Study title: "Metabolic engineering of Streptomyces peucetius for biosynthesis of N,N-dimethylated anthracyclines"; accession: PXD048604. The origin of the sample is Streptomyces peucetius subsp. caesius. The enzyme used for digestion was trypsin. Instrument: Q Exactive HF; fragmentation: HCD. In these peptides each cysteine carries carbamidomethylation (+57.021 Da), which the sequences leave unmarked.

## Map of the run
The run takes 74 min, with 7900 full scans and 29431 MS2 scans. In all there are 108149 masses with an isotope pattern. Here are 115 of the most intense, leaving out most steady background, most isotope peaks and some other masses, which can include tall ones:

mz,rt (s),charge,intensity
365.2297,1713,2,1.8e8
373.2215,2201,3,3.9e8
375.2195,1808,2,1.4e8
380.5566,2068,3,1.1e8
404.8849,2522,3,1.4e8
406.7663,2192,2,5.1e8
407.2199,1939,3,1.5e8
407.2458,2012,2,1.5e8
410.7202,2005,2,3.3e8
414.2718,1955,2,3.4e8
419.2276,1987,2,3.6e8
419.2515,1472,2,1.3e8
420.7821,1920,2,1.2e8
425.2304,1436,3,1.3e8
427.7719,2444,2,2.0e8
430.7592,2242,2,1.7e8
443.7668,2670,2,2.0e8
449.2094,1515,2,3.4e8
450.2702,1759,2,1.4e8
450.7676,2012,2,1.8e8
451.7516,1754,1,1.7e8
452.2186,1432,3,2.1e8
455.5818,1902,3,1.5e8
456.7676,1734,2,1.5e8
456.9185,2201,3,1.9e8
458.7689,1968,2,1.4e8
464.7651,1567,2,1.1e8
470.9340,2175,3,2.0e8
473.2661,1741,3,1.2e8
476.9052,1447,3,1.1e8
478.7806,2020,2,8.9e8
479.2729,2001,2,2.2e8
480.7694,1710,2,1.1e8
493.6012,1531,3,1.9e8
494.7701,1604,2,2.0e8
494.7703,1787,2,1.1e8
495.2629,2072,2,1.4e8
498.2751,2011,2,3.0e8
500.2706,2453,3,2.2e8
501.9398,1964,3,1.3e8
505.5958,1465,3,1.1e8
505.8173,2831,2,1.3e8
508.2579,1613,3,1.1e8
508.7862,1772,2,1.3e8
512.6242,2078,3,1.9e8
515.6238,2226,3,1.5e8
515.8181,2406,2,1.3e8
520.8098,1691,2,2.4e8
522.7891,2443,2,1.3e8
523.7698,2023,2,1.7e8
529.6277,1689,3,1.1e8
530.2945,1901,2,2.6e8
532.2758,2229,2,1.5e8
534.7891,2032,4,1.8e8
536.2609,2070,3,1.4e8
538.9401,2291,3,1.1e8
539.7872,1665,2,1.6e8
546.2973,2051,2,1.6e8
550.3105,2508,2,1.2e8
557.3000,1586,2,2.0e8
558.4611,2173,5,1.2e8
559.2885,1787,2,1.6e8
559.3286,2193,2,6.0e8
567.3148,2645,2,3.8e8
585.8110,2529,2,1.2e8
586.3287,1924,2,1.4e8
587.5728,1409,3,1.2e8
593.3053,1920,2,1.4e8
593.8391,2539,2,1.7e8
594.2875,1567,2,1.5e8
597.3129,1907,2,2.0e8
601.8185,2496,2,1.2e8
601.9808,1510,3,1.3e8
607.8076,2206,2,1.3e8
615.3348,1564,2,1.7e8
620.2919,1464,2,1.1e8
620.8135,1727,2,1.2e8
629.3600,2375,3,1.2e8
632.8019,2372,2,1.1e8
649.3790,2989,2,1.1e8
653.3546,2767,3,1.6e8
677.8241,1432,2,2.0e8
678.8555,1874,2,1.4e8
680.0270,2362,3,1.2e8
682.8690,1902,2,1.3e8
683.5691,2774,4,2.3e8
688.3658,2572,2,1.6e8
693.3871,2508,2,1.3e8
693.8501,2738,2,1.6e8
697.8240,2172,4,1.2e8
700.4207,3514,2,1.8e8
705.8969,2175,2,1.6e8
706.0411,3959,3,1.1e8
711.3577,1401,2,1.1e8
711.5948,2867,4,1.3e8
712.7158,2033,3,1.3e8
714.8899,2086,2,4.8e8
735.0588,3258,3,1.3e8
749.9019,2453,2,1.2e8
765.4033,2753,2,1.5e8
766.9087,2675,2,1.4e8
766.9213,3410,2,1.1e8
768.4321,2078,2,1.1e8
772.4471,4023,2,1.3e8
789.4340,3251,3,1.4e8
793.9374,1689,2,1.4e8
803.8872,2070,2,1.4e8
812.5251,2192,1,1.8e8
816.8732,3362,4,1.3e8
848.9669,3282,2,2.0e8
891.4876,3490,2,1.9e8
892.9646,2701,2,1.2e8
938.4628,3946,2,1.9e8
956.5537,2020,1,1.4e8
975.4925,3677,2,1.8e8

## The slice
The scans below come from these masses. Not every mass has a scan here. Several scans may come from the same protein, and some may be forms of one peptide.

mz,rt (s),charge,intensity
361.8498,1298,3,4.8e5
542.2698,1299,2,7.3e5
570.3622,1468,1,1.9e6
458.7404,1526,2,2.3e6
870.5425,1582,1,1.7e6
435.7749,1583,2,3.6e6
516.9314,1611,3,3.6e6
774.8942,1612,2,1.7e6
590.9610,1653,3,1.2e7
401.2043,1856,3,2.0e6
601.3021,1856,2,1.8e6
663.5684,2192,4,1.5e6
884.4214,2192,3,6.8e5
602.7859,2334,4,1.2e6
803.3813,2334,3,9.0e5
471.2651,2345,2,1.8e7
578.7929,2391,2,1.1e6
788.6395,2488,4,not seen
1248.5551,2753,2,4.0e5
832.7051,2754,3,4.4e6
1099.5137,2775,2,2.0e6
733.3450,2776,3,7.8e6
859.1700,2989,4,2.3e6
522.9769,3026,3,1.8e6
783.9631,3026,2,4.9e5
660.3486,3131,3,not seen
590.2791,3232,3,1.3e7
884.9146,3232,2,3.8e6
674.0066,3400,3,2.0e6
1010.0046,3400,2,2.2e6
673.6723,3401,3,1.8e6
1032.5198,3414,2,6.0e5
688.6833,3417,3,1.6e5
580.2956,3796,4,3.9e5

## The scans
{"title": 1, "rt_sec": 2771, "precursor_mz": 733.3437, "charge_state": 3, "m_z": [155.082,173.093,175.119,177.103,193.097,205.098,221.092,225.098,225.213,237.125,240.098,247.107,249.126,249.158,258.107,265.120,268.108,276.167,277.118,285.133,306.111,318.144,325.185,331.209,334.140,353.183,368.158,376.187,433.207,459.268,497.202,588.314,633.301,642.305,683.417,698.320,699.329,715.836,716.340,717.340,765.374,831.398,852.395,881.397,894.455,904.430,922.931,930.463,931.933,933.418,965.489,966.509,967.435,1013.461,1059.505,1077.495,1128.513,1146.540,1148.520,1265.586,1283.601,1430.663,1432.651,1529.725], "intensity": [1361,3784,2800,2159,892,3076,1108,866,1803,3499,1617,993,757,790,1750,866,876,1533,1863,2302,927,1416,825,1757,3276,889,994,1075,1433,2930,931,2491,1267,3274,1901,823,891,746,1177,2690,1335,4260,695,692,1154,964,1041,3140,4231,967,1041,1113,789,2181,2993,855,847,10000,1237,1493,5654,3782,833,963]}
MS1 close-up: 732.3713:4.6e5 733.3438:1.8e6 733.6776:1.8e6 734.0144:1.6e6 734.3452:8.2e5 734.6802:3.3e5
Interpreted peaks:
  155.082 b_2-H2O
  173.093 b_2
  175.119 y_1
  177.103 internal GF-CO
  193.097 internal YG-CO
  205.098 internal GF
  221.092 internal YG
  225.098 internal HS
  237.125 internal TY-CO
  240.098 internal EQ-H2O
  247.107 internal TY-H2O
  249.126 internal FE-CO
  258.107 internal EQ
  265.120 internal TY
  277.118 internal FE
  285.133 internal FH
  318.144 b_3-H2O
  331.209 y_3
  334.140 internal GFE
  368.158 internal YGF
  376.187 internal FEV
  433.207 internal GFEV
  459.268 y_4
  497.202 internal YGFE
  588.314 y_5
  633.301 y_11-H2O^2
  642.305 y_11^2
  715.836 y_12^2
  716.340 y_12^2 13C
  765.374 y_13^2
  831.398 y_7
  922.931 y_16-H2O^2
  930.463 y_8
  931.933 y_16^2
  1013.461 y_17^2
  1059.505 y_9
  1128.513 y_10-H2O
  1146.540 y_10
  1265.586 y_11-H2O
  1283.601 y_11
  1430.663 y_12
  1529.725 y_13
Match: ATYGFEVFHSEVNEEQGVR
Conf.: firm, 99%
Also possible: -
Source protein: Methylmalonyl-CoA epimerase (mce, A0ABY6IBQ7)

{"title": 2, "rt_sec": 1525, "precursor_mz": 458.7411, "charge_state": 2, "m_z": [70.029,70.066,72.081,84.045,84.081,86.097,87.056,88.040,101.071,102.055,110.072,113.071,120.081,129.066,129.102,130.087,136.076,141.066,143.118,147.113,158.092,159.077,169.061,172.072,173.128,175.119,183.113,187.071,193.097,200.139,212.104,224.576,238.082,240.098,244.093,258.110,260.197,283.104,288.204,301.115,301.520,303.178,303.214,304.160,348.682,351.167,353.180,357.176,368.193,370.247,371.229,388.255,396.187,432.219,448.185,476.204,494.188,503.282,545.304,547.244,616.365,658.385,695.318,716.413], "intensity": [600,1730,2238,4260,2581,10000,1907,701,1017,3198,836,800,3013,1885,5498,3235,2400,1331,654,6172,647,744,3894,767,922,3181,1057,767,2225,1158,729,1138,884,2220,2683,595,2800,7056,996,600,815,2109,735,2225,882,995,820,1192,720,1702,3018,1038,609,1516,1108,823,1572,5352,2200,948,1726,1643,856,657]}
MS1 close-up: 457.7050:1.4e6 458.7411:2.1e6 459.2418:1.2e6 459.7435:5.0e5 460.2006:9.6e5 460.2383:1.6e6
Interpreted peaks:
  84.045 E-H2O immonium
  84.081 K-NH3 immonium
  86.097 L/I immonium
  87.056 N immonium
  88.040 D immonium
  101.071 Q immonium
  102.055 a_1
  129.102 y_1-H2O
  130.087 y_1-NH3
  147.113 y_1
  159.077 a_2
  169.061 b_2-H2O
  172.072 internal GN
  187.071 b_2
  244.093 internal DQ
  260.197 y_2
  283.104 b_3-H2O
  301.115 b_3
  357.176 internal LDQ
  370.247 y_3-H2O
  371.229 y_3-NH3
  388.255 y_3
  396.187 b_4-H2O
  503.282 y_4
  616.365 y_5
Match: EGNLDQLK
Conf.: firm, 99%
Also possible: -

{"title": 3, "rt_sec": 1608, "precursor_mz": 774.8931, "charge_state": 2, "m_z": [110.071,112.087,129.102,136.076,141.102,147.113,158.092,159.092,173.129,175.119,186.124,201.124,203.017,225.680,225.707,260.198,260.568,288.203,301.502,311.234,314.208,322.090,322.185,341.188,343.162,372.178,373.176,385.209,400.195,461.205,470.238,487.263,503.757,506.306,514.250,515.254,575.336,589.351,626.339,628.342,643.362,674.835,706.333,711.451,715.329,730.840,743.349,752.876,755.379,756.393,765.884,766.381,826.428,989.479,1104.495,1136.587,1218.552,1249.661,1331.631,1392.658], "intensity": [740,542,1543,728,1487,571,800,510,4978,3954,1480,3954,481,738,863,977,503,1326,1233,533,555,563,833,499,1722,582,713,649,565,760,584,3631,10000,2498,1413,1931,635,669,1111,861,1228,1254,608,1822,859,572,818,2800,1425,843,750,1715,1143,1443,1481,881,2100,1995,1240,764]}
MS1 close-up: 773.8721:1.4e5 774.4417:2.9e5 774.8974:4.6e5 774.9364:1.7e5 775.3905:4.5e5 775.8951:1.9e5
Interpreted peaks:
  112.087 R-NH3 immonium
  136.076 Y immonium
  158.092 y_1-NH3
  173.129 a_2
  175.119 y_1
  201.124 b_2
  314.208 b_3
  343.162 internal IND
  470.238 y_4-NH3
  487.263 y_4
  503.757 y_8^2
  626.339 y_5-NH3
  643.362 y_5
  674.835 y_11^2
  755.379 y_6-NH3
  765.884 parent-H2O^2
  766.381 parent-NH3^2
  989.479 y_8-NH3
  1218.552 y_10-NH3
  1331.631 y_11-NH3
Match: TVINDYAERPNTR
Conf.: firm, 99%
Also possible: -
Source protein: Succinate dehydrogenase hydrophobic membrane anchor subunit (OGH68_22590, A0ABY6IAD7)

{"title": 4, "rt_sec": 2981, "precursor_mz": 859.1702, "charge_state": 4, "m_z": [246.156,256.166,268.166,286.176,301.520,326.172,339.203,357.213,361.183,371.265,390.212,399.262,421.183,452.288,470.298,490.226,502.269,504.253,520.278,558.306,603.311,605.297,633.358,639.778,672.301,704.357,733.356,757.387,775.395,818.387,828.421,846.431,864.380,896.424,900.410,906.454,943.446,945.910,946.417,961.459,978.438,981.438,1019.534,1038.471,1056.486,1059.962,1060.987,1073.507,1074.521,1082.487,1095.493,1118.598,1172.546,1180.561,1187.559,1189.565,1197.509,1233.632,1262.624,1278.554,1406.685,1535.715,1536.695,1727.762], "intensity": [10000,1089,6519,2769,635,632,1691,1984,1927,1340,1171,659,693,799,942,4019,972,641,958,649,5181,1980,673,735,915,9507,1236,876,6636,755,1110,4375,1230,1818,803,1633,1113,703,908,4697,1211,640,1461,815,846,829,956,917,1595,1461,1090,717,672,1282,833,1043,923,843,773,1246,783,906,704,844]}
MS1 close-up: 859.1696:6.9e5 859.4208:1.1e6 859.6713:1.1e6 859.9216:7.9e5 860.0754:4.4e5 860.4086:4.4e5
Interpreted peaks:
  246.156 y_2
  256.166 internal ALA
  268.166 b_3-H2O
  286.176 b_3
  357.213 internal TALA
  361.183 y_3
  371.265 a_4
  399.262 b_4
  421.183 internal PEGH
  452.288 b_5-H2O
  470.298 b_5
  490.226 y_4
  603.311 y_5
  633.358 b_6
  704.357 y_6
  757.387 y_7-H2O
  775.395 y_7
  828.421 y_8-H2O
  846.431 y_8
  943.446 y_9-H2O
  961.459 y_9
  1172.546 y_11-NH3
  1180.561 b_22^2
  1189.565 y_11
Match: LTALAYPEGHPYHHTPIGSMADLDAATLEDAR
Conf.: firm, 99%
Also possible: -

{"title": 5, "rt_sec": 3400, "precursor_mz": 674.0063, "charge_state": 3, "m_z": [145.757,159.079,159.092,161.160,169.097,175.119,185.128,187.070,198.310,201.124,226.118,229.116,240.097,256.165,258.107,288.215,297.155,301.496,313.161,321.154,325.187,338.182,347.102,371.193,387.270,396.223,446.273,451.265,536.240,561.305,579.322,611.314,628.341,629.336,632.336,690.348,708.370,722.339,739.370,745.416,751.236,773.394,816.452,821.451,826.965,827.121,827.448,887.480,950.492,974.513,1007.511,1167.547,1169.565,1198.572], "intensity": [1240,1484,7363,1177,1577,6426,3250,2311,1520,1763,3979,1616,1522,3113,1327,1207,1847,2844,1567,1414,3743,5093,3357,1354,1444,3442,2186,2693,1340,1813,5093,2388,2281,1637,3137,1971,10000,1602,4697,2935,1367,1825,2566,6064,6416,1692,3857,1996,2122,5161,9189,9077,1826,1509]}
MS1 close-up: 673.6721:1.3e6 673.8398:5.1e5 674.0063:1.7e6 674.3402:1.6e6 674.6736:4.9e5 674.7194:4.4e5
Interpreted peaks:
  169.097 b_2
  175.119 y_1
  187.070 internal GE
  201.124 internal VT
  226.118 internal PQ
  240.097 internal EQ-H2O
  258.107 internal EQ
  297.155 b_3
  321.154 y_2-NH3
  325.187 internal PQV
  338.182 y_2
  347.102 internal CGE
  371.193 internal IEQ
  396.223 b_4
  451.265 y_3
  579.322 y_4
  611.314 b_6
  690.348 y_5-H2O
  708.370 y_5
  722.339 b_7-NH3
  739.370 b_7
  821.451 y_6
  950.492 y_7
  1007.511 y_8
  1167.547 y_9
Match: APQVTNQLCGEIEQLYR selected as M+1
Conf.: firm, 99%
Also possible: -

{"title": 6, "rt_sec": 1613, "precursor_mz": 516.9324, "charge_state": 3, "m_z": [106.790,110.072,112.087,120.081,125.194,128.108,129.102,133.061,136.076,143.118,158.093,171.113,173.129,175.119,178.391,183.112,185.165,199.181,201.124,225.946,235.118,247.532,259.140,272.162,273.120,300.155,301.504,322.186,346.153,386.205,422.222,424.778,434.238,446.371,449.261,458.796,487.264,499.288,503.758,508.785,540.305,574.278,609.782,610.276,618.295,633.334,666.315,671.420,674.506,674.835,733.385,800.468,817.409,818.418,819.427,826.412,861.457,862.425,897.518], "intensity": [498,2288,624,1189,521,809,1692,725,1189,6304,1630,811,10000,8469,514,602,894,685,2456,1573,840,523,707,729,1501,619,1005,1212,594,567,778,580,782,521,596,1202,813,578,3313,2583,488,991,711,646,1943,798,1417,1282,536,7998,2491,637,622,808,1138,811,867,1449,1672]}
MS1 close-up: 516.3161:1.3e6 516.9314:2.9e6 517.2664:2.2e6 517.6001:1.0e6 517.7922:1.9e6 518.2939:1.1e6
Same neutral mass as scan 3, in a different charge state and at about the same time. Shared peaks include that scan's b_2, y_1, y_4, y_8^2 and y_11^2.
Interpreted peaks:
  112.087 R-NH3 immonium
  136.076 Y immonium
  158.093 y_1-NH3
  173.129 a_2
  175.119 y_1
  183.112 b_2-H2O
  201.124 b_2
  259.140 y_2-NH3
  322.186 y_5^2
  422.222 y_7^2
  487.264 y_4
  503.758 y_8^2
  609.782 y_10-NH3^2
  618.295 y_10^2
  666.315 y_11-NH3^2
  674.835 y_11^2
  826.412 y_7-NH3
Match: TVINDYAERPNTR
Conf.: firm, 99%
Also possible: -
Source protein: Succinate dehydrogenase hydrophobic membrane anchor subunit (OGH68_22590, A0ABY6IAD7)

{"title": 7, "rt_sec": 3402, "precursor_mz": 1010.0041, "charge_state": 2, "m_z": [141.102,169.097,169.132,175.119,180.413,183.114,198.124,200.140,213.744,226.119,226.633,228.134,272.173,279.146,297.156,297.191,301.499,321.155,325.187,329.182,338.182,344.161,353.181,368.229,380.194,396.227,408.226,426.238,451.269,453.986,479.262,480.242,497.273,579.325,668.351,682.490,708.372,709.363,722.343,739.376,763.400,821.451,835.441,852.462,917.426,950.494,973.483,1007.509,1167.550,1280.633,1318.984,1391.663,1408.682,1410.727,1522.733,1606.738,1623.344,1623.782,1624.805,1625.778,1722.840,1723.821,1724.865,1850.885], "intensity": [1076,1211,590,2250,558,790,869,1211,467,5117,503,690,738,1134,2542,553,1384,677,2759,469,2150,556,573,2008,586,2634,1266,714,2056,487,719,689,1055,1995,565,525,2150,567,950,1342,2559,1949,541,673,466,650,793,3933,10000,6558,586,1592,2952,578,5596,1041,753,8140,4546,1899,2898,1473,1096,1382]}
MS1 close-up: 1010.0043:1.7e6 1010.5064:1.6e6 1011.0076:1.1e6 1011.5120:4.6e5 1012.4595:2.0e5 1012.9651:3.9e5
Interpreted peaks:
  141.102 a_2
  169.097 b_2
  175.119 y_1
  198.124 internal PQ-CO
  200.140 internal QV-CO
  226.119 internal PQ
  228.134 internal QV
  279.146 b_3-H2O
  297.156 b_3
  321.155 y_2-NH3
  325.187 internal PQV
  329.182 internal QVT
  338.182 y_2
  368.229 a_4
  396.227 b_4
  426.238 internal PQVT
  451.269 y_3
  479.262 b_5-H2O
  480.242 b_5-NH3
  497.273 b_5
  579.325 y_4
  708.372 y_5
  722.343 b_7-NH3
  739.376 b_7
  821.451 y_6
  835.441 b_8-NH3
  852.462 b_8
  950.494 y_7
  1007.509 y_8
  1167.550 y_9
  1280.633 y_10
  1391.663 y_11-NH3
  1408.682 y_11
  1522.733 y_12
  1606.738 y_13-NH3
  1623.782 y_13
  1722.840 y_14
Match: APQVTNQLCGEIEQLYR
Conf.: firm, 99%
Also possible: -

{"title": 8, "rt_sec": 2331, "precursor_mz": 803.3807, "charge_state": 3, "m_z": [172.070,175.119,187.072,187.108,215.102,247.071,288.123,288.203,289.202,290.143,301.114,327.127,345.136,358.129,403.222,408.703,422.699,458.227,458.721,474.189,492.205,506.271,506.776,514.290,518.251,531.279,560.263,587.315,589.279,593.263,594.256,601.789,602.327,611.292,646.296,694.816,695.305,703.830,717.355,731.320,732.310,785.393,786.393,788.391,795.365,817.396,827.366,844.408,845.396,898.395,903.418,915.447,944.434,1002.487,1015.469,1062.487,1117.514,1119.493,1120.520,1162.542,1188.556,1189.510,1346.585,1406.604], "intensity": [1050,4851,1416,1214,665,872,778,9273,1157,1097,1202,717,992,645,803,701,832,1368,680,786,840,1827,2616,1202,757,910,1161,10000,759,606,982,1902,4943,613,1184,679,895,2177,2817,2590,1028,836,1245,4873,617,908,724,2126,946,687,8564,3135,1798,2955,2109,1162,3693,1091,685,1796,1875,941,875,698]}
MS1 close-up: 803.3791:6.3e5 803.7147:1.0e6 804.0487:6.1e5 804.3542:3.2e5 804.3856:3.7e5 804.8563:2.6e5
Interpreted peaks:
  172.070 b_2
  175.119 y_1
  187.072 internal GE
  187.108 internal DV-CO
  215.102 internal DV
  288.203 y_2
  301.114 b_3
  458.227 b_9^2
  601.789 b_12-H2O^2
  602.327 y_5
  694.816 b_14-H2O^2
  703.830 b_14^2
  717.355 y_6
  731.320 b_7
  788.391 y_7
  844.408 b_8
  903.418 y_8
  915.447 b_9
  1002.487 y_9
  1117.514 y_10
  1188.556 y_11
Match: NGEGVHHIAFGTADVDADAQDIR
Conf.: firm, 99%
Also possible: -
Source protein: Methylmalonyl-CoA epimerase (mce, A0ABY6IBQ7)

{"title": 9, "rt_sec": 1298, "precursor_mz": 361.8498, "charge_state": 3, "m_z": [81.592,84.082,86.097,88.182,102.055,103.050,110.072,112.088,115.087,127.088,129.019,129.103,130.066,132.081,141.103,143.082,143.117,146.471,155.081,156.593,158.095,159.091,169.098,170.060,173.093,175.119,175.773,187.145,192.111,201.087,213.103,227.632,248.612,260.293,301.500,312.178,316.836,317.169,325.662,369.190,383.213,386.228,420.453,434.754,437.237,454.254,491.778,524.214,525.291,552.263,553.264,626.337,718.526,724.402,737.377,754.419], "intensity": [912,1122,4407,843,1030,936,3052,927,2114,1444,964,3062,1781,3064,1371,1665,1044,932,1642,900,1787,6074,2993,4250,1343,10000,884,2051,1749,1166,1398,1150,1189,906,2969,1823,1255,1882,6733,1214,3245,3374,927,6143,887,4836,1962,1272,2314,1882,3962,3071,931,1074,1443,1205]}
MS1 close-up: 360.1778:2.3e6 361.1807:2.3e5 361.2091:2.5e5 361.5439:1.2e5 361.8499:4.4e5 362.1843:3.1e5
Interpreted peaks:
  102.055 E immonium
  110.072 H immonium
  112.088 R-NH3 immonium
  156.593 y_2^2
  158.095 y_1-NH3
  159.091 W immonium
  175.119 y_1
  192.111 y_3^2
  227.632 y_4^2
  312.178 y_2
  369.190 y_7-H2O^2
  383.213 y_3
  454.254 y_4
  525.291 y_5
  626.337 y_6
  737.377 y_7-H2O
Match: WAAETAAAHR
Conf.: firm, 99%
Also possible: -
Source protein: TatD family hydrolase (OGH68_14575, A0ABY6I6F9)

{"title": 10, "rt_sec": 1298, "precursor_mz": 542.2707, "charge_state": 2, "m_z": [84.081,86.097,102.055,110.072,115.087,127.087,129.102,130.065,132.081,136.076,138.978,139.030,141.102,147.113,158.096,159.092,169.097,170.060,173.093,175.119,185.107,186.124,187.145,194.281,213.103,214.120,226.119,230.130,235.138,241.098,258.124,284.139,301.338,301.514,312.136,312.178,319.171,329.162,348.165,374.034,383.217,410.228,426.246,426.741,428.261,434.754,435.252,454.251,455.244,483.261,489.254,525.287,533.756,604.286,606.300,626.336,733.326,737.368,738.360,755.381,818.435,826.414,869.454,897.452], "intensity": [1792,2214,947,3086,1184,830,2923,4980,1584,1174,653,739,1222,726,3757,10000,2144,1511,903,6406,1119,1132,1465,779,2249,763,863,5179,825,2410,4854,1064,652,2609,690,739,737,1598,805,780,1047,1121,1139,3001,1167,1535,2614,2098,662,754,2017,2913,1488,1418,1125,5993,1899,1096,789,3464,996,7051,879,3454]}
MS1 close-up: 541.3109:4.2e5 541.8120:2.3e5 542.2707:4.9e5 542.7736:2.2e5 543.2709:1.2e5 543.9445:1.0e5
Same neutral mass as scan 9, in a different charge state and at about the same time. Recurring here: that scan's y_1, y_2, y_3, y_4, y_5 and y_6.
Interpreted peaks:
  102.055 E immonium
  110.072 H immonium
  159.092 W immonium
  173.093 internal TA
  175.119 y_1
  214.120 internal AAA
  230.130 a_2
  258.124 b_2
  312.178 y_2
  329.162 b_3
  383.217 y_3
  454.251 y_4
  525.287 y_5
  533.756 parent-NH3^2
  626.336 y_6
  737.368 y_7-H2O
  738.360 y_7-NH3
  755.381 y_7
  826.414 y_8
  897.452 y_9
Match: WAAETAAAHR
Conf.: firm, 99%
Also possible: -
Source protein: TatD family hydrolase (OGH68_14575, A0ABY6I6F9)

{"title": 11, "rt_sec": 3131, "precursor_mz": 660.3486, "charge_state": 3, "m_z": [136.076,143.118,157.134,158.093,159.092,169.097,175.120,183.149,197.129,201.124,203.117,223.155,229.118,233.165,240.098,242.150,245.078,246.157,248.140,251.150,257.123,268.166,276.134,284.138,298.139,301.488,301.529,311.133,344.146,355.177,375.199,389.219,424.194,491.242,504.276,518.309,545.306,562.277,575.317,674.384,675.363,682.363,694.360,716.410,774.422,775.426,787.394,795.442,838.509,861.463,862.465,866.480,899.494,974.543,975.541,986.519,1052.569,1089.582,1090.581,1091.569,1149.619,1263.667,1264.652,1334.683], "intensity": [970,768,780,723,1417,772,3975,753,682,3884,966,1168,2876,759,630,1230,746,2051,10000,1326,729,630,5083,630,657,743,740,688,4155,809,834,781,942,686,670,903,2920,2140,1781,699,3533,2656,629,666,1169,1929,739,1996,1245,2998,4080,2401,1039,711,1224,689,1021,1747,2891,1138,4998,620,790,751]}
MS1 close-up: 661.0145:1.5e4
Interpreted peaks: none made
Match: unknown

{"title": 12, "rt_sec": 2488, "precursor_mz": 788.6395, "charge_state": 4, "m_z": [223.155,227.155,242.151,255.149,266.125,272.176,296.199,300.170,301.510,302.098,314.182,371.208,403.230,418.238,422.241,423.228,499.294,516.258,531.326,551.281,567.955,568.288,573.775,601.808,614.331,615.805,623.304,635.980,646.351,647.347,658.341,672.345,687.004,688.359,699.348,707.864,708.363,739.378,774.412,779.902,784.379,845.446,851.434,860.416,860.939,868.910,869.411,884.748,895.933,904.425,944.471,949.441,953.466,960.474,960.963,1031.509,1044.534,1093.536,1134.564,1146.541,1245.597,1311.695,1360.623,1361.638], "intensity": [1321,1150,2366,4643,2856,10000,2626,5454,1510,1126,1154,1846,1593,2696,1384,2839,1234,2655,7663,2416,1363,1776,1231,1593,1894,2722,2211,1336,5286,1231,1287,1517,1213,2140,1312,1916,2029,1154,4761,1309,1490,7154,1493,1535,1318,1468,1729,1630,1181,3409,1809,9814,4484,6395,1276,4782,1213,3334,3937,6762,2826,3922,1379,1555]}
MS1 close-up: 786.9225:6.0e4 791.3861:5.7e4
Interpreted peaks:
  272.176 a_2
  300.170 b_2
  302.098 internal N(deam)GE
  371.208 b_3
  418.238 y_3
  423.228 y_7^2
  499.294 b_4
  516.258 y_9^2
  531.326 y_4
  573.775 y_10^2
  614.331 b_5
  615.805 b_11^2
  623.304 y_11^2
  635.980 b_18^3
  646.351 y_5
  672.345 b_12^2
  699.348 b_13-NH3^2
  707.864 b_13^2
  708.363 b_13^2 13C
  774.412 y_6
  784.379 y_22^3
  845.446 y_7
  851.434 b_16-H2O^2
  868.910 y_16^2
  869.411 y_16^2 13C
  884.748 y_25^3
  904.425 y_17^2
  944.471 b_18-H2O^2
  953.466 b_18^2
  960.474 y_8
  960.963 y_18^2
  1031.509 y_9
  1093.536 b_10
  1146.541 y_10
  1245.597 y_11
  1360.623 y_12
  1361.638 y_12 13C
Match: WLAKN(deam)GEGVHHIAFGTADVDADAQDIRDK selected as M+1
Conf.: good, 90%
Also possible: -
Source protein: Methylmalonyl-CoA epimerase (mce, A0ABY6IBQ7)

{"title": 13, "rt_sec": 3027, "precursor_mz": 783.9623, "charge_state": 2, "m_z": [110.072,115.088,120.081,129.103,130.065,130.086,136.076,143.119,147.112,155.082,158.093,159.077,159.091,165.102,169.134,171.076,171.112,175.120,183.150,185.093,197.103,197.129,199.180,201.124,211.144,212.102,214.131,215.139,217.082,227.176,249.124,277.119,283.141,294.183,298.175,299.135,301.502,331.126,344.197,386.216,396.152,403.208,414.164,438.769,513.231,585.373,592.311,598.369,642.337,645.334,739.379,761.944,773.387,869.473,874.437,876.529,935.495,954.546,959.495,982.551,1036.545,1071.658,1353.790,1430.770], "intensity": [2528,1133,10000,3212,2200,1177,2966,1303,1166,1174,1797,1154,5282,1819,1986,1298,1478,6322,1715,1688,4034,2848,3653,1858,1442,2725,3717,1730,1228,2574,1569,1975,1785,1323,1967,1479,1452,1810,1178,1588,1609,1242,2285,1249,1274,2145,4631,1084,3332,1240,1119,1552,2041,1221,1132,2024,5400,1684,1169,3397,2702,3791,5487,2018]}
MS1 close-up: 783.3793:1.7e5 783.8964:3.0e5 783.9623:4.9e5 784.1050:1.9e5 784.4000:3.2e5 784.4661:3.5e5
Interpreted peaks:
  136.076 Y immonium
  158.093 y_1-NH3
  175.120 y_1
  197.103 b_2-NH3
  214.131 b_2
  283.141 internal PNA
  298.175 internal PVT
  585.373 y_5
  869.473 b_8
  982.551 b_9
  1071.658 y_9
  1353.790 y_12
Match: GRPNAPYLIPVTLR
Conf.: good, 90%
Also possible: -
Source protein: TatD family hydrolase (OGH68_14575, A0ABY6I6F9)
Likely also present: FQTSANESFYHIDSEAGAWNTGAIENNR/4 at m/z 783.10, with y_3 403.208, y_5 645.334, y_7 773.387, y_8 874.437

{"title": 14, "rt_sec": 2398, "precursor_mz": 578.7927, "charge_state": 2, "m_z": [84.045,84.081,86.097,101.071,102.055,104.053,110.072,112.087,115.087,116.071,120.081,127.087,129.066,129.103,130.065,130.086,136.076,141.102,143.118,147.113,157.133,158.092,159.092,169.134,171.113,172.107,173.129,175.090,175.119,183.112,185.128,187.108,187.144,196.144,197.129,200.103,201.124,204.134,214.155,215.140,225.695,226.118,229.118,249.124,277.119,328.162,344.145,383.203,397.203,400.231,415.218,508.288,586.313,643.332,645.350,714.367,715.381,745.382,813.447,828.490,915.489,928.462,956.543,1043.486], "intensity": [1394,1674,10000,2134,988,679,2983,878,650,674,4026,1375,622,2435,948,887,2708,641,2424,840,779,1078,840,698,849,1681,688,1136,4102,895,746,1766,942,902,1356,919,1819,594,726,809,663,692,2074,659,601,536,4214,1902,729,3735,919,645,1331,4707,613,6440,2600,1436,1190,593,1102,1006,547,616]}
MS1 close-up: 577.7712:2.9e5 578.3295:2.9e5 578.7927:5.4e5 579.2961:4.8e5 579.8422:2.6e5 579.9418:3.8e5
Interpreted peaks:
  86.097 L/I immonium
  101.071 internal AG-CO
  112.087 R-NH3 immonium
  129.066 internal AG
  143.118 internal VA-CO
  158.092 y_1-NH3
  159.092 W immonium
  171.113 internal VA
  175.119 y_1
  201.124 a_2
  226.118 internal PGA
  229.118 b_2
  344.145 b_3
  383.203 y_4-NH3
  400.231 y_4
  586.313 y_5
  643.332 y_6
  714.367 y_7
  928.462 y_9
  1043.486 y_10
Match: LDDVAGWPGAR
Conf.: firm, 99%
Also possible: -
Source protein: Cobalamin biosynthesis protein CobD (cobD, A0ABY6I3H4)

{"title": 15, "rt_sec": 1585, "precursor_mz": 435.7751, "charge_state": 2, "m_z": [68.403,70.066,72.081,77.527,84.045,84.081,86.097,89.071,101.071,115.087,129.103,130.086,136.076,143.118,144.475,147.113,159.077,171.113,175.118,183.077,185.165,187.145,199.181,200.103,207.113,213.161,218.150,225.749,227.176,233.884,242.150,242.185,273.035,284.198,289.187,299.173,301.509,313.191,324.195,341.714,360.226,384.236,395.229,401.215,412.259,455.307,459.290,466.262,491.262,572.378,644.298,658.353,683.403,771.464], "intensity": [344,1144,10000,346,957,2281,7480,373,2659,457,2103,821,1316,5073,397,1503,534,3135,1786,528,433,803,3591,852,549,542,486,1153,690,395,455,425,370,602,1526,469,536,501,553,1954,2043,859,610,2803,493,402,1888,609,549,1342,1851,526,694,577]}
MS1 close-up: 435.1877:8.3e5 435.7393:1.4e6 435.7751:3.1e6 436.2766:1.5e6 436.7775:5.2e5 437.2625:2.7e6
Interpreted peaks:
  72.081 V immonium
  84.045 Q-NH3 immonium
  84.081 K-NH3 immonium
  86.097 L/I immonium
  101.071 Q immonium
  129.103 y_1-H2O
  130.086 y_1-NH3
  143.118 a_2
  147.113 y_1
  171.113 b_2
  185.165 internal LV-CO
  200.103 internal AQ
  213.161 internal LV
  218.150 y_2
  242.150 internal QL
  284.198 internal LVA
  289.187 y_3
  299.173 b_3
  360.226 y_4
  395.229 b_4-NH3
  412.259 b_4
  459.290 y_5
  572.378 y_6
  683.403 y_7-NH3
  771.464 y_8
Match: VAQLVAAAK
Conf.: firm, 99%
Also possible: -

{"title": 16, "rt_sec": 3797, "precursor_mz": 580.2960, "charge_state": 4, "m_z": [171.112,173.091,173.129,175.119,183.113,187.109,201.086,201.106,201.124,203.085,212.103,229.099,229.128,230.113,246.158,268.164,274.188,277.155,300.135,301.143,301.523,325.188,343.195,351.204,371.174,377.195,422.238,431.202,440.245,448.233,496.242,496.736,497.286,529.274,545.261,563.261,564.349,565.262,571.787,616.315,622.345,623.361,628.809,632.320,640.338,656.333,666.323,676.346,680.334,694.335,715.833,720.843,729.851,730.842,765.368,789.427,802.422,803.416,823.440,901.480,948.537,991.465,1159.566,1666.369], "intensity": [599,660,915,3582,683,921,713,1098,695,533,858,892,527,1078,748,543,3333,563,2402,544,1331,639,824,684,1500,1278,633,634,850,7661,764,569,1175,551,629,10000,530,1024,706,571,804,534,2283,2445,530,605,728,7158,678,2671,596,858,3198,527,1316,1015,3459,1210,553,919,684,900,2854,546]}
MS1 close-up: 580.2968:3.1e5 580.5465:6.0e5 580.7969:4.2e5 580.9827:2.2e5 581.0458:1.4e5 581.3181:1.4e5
Interpreted peaks:
  173.091 internal AT
  175.119 y_1
  201.106 internal PM-CO
  203.085 internal MA
  212.103 b_3-H2O
  229.099 internal PM
  229.128 y_2-NH3
  230.113 b_3
  246.158 y_2
  300.135 internal APM
  325.188 b_4-H2O
  343.195 b_4
  371.174 internal APMA
  377.195 y_3
  431.202 y_4-NH3
  448.233 y_4
  496.242 b_9^2
  529.274 b_5
  563.261 y_5
  571.787 y_11-NH3^2
  628.809 b_12^2
  676.346 y_6
  694.335 b_13^2
  720.843 b_14-H2O^2
  729.851 b_14^2
  765.368 b_15^2
  789.427 y_7
  991.465 b_9
  1159.566 b_11
Match: GATLWHTHSPAPMAAILDAMAR
Conf.: firm, 99%
Also possible: -

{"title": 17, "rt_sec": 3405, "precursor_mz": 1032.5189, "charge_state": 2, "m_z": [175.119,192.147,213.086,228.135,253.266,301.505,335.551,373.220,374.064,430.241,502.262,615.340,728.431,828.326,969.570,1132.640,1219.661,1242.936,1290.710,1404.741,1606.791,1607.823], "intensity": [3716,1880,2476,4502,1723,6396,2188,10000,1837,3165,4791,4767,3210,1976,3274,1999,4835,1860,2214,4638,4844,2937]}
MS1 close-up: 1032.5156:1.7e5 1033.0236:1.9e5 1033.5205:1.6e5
Interpreted peaks:
  175.119 y_1
  228.135 b_2
  373.220 y_3
  502.262 y_4
  615.340 y_5
  728.431 y_6
  828.326 b_9-NH3
  969.570 y_8
  1132.640 y_9
  1219.661 y_10
  1290.710 y_11
  1404.741 y_13
  1606.791 y_15
Match: INETSDGGASYLQLLEPTR
Conf.: firm, 99%
Also possible: -
Source protein: Methylmalonyl-CoA epimerase (mce, A0ABY6IBQ7)

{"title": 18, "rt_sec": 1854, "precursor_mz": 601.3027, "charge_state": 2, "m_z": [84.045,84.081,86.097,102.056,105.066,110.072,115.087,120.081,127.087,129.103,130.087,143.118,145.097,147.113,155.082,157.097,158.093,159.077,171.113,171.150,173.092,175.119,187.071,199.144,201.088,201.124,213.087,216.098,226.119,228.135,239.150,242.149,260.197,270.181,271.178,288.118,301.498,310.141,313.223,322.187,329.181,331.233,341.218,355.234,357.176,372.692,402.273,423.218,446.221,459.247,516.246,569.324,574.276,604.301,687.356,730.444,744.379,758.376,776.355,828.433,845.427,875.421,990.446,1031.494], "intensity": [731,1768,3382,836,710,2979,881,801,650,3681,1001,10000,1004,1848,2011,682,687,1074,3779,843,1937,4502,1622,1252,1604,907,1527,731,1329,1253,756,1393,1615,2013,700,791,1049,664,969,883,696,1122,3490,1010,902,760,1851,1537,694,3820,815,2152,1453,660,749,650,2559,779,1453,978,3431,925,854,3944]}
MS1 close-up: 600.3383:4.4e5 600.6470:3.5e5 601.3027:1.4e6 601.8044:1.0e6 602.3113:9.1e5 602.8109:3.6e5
Interpreted peaks:
  84.045 E-H2O immonium
  86.097 L/I immonium
  102.056 E immonium
  110.072 H immonium
  120.081 F immonium
  129.103 internal VG-CO
  143.118 a_2
  157.097 internal VG
  158.093 y_1-NH3
  159.077 internal TG
  171.113 b_2
  175.119 y_1
  187.071 internal GE
  228.135 b_3
  288.118 internal GET
  322.187 y_2
  329.181 a_4
  357.176 b_4
  372.692 y_6^2
  423.218 y_7^2
  459.247 y_3
  516.246 y_9^2
  574.276 y_4
  687.356 y_5
  744.379 y_6
  845.427 y_7
  1031.494 y_9
Match: AVGETGLDHFR
Conf.: firm, 99%
Also possible: -
Source protein: TatD family hydrolase (OGH68_14575, A0ABY6I6F9)

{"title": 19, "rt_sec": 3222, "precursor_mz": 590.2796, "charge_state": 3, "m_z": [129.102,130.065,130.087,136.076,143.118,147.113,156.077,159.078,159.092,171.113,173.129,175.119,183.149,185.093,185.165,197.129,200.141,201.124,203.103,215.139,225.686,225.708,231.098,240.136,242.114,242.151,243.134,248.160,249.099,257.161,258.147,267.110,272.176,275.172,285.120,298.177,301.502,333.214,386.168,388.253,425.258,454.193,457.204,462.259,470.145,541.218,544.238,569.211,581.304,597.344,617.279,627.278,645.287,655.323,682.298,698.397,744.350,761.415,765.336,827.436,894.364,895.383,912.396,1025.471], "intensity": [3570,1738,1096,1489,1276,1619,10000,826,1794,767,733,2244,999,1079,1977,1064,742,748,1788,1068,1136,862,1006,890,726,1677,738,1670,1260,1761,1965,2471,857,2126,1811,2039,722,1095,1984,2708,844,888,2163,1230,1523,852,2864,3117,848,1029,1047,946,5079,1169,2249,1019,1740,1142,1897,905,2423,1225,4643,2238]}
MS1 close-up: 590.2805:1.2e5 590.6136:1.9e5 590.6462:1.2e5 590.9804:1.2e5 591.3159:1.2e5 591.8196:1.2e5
Interpreted peaks:
  156.077 y_1
  159.078 internal SA
  173.129 internal VT-CO
  197.129 internal LT-H2O
  201.124 internal VT
  203.103 internal TE-CO
  215.139 internal LT
  231.098 internal TE
  243.134 internal EL
  267.110 y_2-H2O
  285.120 y_2
  386.168 y_3
  457.204 y_4
  470.145 b_4
  541.218 a_5
  544.238 y_5
  569.211 b_5
  627.278 y_6-H2O
  645.287 y_6
  682.298 b_6
  744.350 y_7
  765.336 b_7-H2O
  912.396 b_8
  1025.471 b_9
Match: DCHGVLTELVTSATEH
Conf.: firm, 99%
Also possible: -
Source protein: Methylmalonyl-CoA epimerase (mce, A0ABY6IBQ7)

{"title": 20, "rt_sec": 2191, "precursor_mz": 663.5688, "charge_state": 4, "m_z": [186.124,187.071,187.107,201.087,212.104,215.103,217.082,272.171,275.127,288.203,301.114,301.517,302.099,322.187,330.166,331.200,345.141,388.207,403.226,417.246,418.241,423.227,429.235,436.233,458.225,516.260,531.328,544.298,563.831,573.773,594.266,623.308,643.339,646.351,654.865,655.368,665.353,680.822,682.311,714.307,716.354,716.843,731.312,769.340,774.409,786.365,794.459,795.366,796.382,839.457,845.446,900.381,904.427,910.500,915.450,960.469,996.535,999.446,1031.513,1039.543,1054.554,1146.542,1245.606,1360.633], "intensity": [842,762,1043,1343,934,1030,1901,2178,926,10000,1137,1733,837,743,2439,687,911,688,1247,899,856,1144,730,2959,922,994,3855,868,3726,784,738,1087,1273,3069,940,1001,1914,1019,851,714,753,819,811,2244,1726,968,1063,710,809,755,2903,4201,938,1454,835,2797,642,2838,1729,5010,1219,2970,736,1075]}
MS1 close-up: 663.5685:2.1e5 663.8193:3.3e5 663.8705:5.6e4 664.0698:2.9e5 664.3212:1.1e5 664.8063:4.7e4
Compared with scan 8, this peptide measures about 243.13 Da heavier. Shared peaks include scan 8's b_3, b_9 and b_9^2. Shifted by that mass: that scan's y_1 to 418.241 (y_3 here), y_2 to 531.328 (y_4 here), y_5 to 845.446 (y_7 here), y_6 to 960.469 (y_8 here), y_7 to 1031.513 (y_9 here).
Interpreted peaks:
  301.114 b_3
  302.099 internal DAD
  322.187 internal HIA
  345.141 internal GTAD
  388.207 internal HHI
  418.241 y_3
  423.227 y_7^2
  458.225 b_9^2
  516.260 y_9^2
  531.328 y_4
  573.773 y_10^2
  594.266 b_6
  623.308 y_11^2
  646.351 y_5
  680.822 y_12^2
  774.409 y_6
  786.365 y_15-H2O^2
  795.366 y_15^2
  845.446 y_7
  904.427 y_17^2
  915.450 b_9
  960.469 y_8
  1031.513 y_9
  1146.542 y_10
  1245.606 y_11
  1360.633 y_12
Match: NGEGVHHIAFGTADVDADAQDIRDK
Conf.: firm, 99%
Also possible: -
Source protein: Methylmalonyl-CoA epimerase (mce, A0ABY6IBQ7)
Likely also present: AELTIRPEEIR/2 at m/z 663.87, with b_2 201.087, y_2 288.203, y_3 417.246, y_5 643.339, b_8 910.500, b_9 1039.543

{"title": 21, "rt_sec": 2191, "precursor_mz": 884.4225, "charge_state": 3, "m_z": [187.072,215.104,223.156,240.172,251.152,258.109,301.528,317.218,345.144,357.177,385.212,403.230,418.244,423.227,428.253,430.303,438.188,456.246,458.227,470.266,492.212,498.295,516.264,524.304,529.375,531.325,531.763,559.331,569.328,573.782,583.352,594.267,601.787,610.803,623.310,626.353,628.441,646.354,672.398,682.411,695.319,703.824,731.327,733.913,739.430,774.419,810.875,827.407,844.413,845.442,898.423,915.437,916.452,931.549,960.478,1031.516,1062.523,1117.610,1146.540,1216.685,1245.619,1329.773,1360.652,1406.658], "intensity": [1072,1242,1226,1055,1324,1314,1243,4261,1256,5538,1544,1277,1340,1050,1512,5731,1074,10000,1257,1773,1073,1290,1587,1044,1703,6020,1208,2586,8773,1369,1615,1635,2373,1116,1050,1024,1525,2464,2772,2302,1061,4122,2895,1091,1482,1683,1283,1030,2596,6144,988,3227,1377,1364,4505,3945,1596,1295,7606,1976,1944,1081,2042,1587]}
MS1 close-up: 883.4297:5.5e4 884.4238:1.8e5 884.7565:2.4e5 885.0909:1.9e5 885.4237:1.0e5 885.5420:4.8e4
The same neutral mass as scan 20, at another charge and at about the same time. Shared peaks include that scan's y_8, y_9, y_9^2, y_10, y_10^2, y_11, y_11^2 and y_12.
Interpreted peaks:
  187.072 internal GE
  215.104 internal DV
  223.156 internal HI-CO
  251.152 internal HI
  258.109 internal ADA
  345.144 internal GTAD
  357.177 internal QDI
  418.244 y_3
  423.227 y_7^2
  458.227 b_9^2
  516.264 y_9^2
  531.325 y_4
  531.763 b_10^2
  573.782 y_10^2
  594.267 b_6
  601.787 b_12-H2O^2
  610.803 b_12^2
  623.310 y_11^2
  646.354 y_5
  695.319 b_14-NH3^2
  703.824 b_14^2
  731.327 b_7
  774.419 y_6
  810.875 b_16^2
  827.407 y_23^3
  844.413 b_8
  845.442 y_7
  898.423 b_9-NH3
  915.437 b_9
  960.478 y_8
  1031.516 y_9
  1062.523 b_10
  1146.540 y_10
  1245.619 y_11
  1360.652 y_12
  1406.658 b_14
Match: NGEGVHHIAFGTADVDADAQDIRDK
Conf.: firm, 99%
Also possible: -
Source protein: Methylmalonyl-CoA epimerase (mce, A0ABY6IBQ7)

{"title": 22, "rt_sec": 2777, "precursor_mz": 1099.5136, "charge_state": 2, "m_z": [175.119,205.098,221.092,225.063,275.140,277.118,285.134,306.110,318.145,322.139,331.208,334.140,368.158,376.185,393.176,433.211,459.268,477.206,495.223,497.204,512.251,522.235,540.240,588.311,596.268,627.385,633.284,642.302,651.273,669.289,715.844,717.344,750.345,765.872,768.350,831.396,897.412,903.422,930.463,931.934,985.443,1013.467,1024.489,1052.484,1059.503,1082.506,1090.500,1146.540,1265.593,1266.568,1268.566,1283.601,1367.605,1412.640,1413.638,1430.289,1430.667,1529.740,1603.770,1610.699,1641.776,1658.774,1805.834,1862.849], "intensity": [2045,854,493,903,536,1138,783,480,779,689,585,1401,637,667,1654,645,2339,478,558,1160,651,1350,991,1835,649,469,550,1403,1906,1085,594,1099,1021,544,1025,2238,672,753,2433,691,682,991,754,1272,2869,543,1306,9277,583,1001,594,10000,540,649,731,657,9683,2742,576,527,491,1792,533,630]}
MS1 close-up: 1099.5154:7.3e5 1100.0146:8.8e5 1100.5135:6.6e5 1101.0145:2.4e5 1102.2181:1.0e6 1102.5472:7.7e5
Same neutral mass as scan 1, in a different charge state and at about the same time. The peaks in common include that scan's y_10, y_11, y_11^2, y_12, y_12^2, y_13, y_16^2 and y_17^2.
Interpreted peaks:
  175.119 y_1
  205.098 internal GF
  221.092 internal YG
  277.118 internal FE
  285.134 internal FH
  318.145 b_3-H2O
  322.139 internal TYG
  331.208 y_3
  334.140 internal GFE
  368.158 internal YGF
  376.185 internal FEV
  393.176 b_4
  433.211 internal GFEV
  459.268 y_4
  497.204 internal YGFE
  512.251 a_5
  522.235 b_5-H2O
  540.240 b_5
  588.311 y_5
  642.302 y_11^2
  651.273 b_6-H2O
  669.289 b_6
  715.844 y_12^2
  717.344 y_6
  750.345 b_7-H2O
  768.350 b_7
  831.396 y_7
  897.412 b_8-H2O
  903.422 y_15^2
  930.463 y_8
  931.934 y_16^2
  1013.467 y_17^2
  1024.489 a_9
  1052.484 b_9
  1059.503 y_9
  1090.500 parent-H2O^2
  1146.540 y_10
  1265.593 y_11-H2O
  1266.568 y_11-NH3
  1268.566 b_11
  1283.601 y_11
  1367.605 b_12
  1412.640 y_12-H2O
  1413.638 y_12-NH3
  1430.667 y_12
  1529.740 y_13
  1610.699 b_14
  1641.776 y_14-NH3
  1658.774 y_14
  1805.834 y_15
  1862.849 y_16
Match: ATYGFEVFHSEVNEEQGVR
Conf.: firm, 99%
Also possible: -
Source protein: Methylmalonyl-CoA epimerase (mce, A0ABY6IBQ7)

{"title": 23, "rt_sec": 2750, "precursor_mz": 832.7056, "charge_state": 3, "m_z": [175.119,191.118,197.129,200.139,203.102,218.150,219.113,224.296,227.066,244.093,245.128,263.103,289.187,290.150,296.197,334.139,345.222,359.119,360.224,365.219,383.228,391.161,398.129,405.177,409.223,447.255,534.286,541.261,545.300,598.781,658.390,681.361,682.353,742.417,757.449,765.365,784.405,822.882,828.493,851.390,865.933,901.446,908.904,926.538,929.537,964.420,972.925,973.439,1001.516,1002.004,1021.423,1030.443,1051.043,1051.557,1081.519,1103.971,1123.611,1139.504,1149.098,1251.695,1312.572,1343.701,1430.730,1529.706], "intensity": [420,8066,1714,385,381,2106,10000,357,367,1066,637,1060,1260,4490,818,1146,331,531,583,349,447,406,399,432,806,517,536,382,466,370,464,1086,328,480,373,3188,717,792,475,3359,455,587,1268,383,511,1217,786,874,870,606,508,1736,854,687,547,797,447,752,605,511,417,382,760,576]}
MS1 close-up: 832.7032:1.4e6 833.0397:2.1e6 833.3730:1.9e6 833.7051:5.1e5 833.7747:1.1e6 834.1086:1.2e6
Interpreted peaks:
  191.118 a_2
  200.139 y_2-H2O
  218.150 y_2
  219.113 b_2
  244.093 internal DQ
  263.103 internal FD
  289.187 y_3
  290.150 b_3
  334.139 internal AFD
  359.119 internal DQD
  360.224 y_4
  391.161 internal FDQ
  405.177 internal AAFD
  447.255 y_5
  534.286 y_6
  541.261 y_10^2
  598.781 y_11^2
  681.361 y_7
  765.365 y_14^2
  822.882 y_15^2
  851.390 y_16^2
  908.904 y_17^2
  964.420 y_18-NH3^2
  972.925 y_18^2
  1030.443 y_19^2
  1081.519 y_10
  1103.971 y_20^2
  1139.504 y_21^2
  1529.706 y_14
Match: FAAFDQDGN(deam)GYIDREDFSSAAAK
Conf.: firm, 99%
Also possible: -

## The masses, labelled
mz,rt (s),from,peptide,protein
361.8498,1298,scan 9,WAAETAAAHR,TatD family hydrolase (A0ABY6I6F9)
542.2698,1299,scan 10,WAAETAAAHR,TatD family hydrolase (A0ABY6I6F9)
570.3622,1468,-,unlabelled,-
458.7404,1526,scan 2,EGNLDQLK,-
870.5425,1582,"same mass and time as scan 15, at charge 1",VAQLVAAAK,-
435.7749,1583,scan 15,VAQLVAAAK,-
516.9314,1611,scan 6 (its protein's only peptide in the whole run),TVINDYAERPNTR,Succinate dehydrogenase hydrophobic membrane anchor subunit (A0ABY6IAD7) (rests on one peptide)
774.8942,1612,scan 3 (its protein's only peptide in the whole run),TVINDYAERPNTR,Succinate dehydrogenase hydrophobic membrane anchor subunit (A0ABY6IAD7) (rests on one peptide)
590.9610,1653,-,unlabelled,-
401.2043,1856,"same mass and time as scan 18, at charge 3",AVGETGLDHFR,TatD family hydrolase (A0ABY6I6F9)
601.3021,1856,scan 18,AVGETGLDHFR,TatD family hydrolase (A0ABY6I6F9)
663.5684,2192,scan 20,NGEGVHHIAFGTADVDADAQDIRDK,mce
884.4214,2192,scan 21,NGEGVHHIAFGTADVDADAQDIRDK,mce
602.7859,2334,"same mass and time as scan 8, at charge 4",NGEGVHHIAFGTADVDADAQDIR,mce
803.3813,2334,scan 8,NGEGVHHIAFGTADVDADAQDIR,mce
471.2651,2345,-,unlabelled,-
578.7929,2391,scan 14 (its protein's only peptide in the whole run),LDDVAGWPGAR,cobD (rests on one peptide)
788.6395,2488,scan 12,WLAKN(deam)GEGVHHIAFGTADVDADAQDIRDK selected as M+1,mce
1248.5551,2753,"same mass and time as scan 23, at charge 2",FAAFDQDGN(deam)GYIDREDFSSAAAK,-
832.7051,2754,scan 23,FAAFDQDGN(deam)GYIDREDFSSAAAK,-
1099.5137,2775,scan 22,ATYGFEVFHSEVNEEQGVR,mce
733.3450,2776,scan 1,ATYGFEVFHSEVNEEQGVR,mce
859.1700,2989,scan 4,LTALAYPEGHPYHHTPIGSMADLDAATLEDAR,-
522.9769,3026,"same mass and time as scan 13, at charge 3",GRPNAPYLIPVTLR,TatD family hydrolase (A0ABY6I6F9)
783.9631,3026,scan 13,GRPNAPYLIPVTLR,TatD family hydrolase (A0ABY6I6F9)
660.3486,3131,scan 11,unlabelled,-
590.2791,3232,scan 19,DCHGVLTELVTSATEH,mce
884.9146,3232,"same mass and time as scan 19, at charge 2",DCHGVLTELVTSATEH,mce
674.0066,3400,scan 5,APQVTNQLCGEIEQLYR selected as M+1,-
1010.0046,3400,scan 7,APQVTNQLCGEIEQLYR,-
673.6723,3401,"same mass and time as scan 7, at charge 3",APQVTNQLCGEIEQLYR,-
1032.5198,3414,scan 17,INETSDGGASYLQLLEPTR,mce
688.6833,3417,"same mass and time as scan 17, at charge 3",INETSDGGASYLQLLEPTR,mce
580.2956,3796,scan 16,GATLWHTHSPAPMAAILDAMAR,-

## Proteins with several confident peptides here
- Scans 1, 8, 12, 17, 19, 20, 21 and 22: 6 peptides of Methylmalonyl-CoA epimerase (mce, A0ABY6IBQ7). These scans cover residues 24-42, 48-66, 74-102 and 127-142 of its 142 residues.
- Scans 9, 10, 13 and 18: 3 peptides of TatD family hydrolase (OGH68_14575, A0ABY6I6F9). These scans cover residues 59-68, 134-144 and 259-272 of its 299 residues.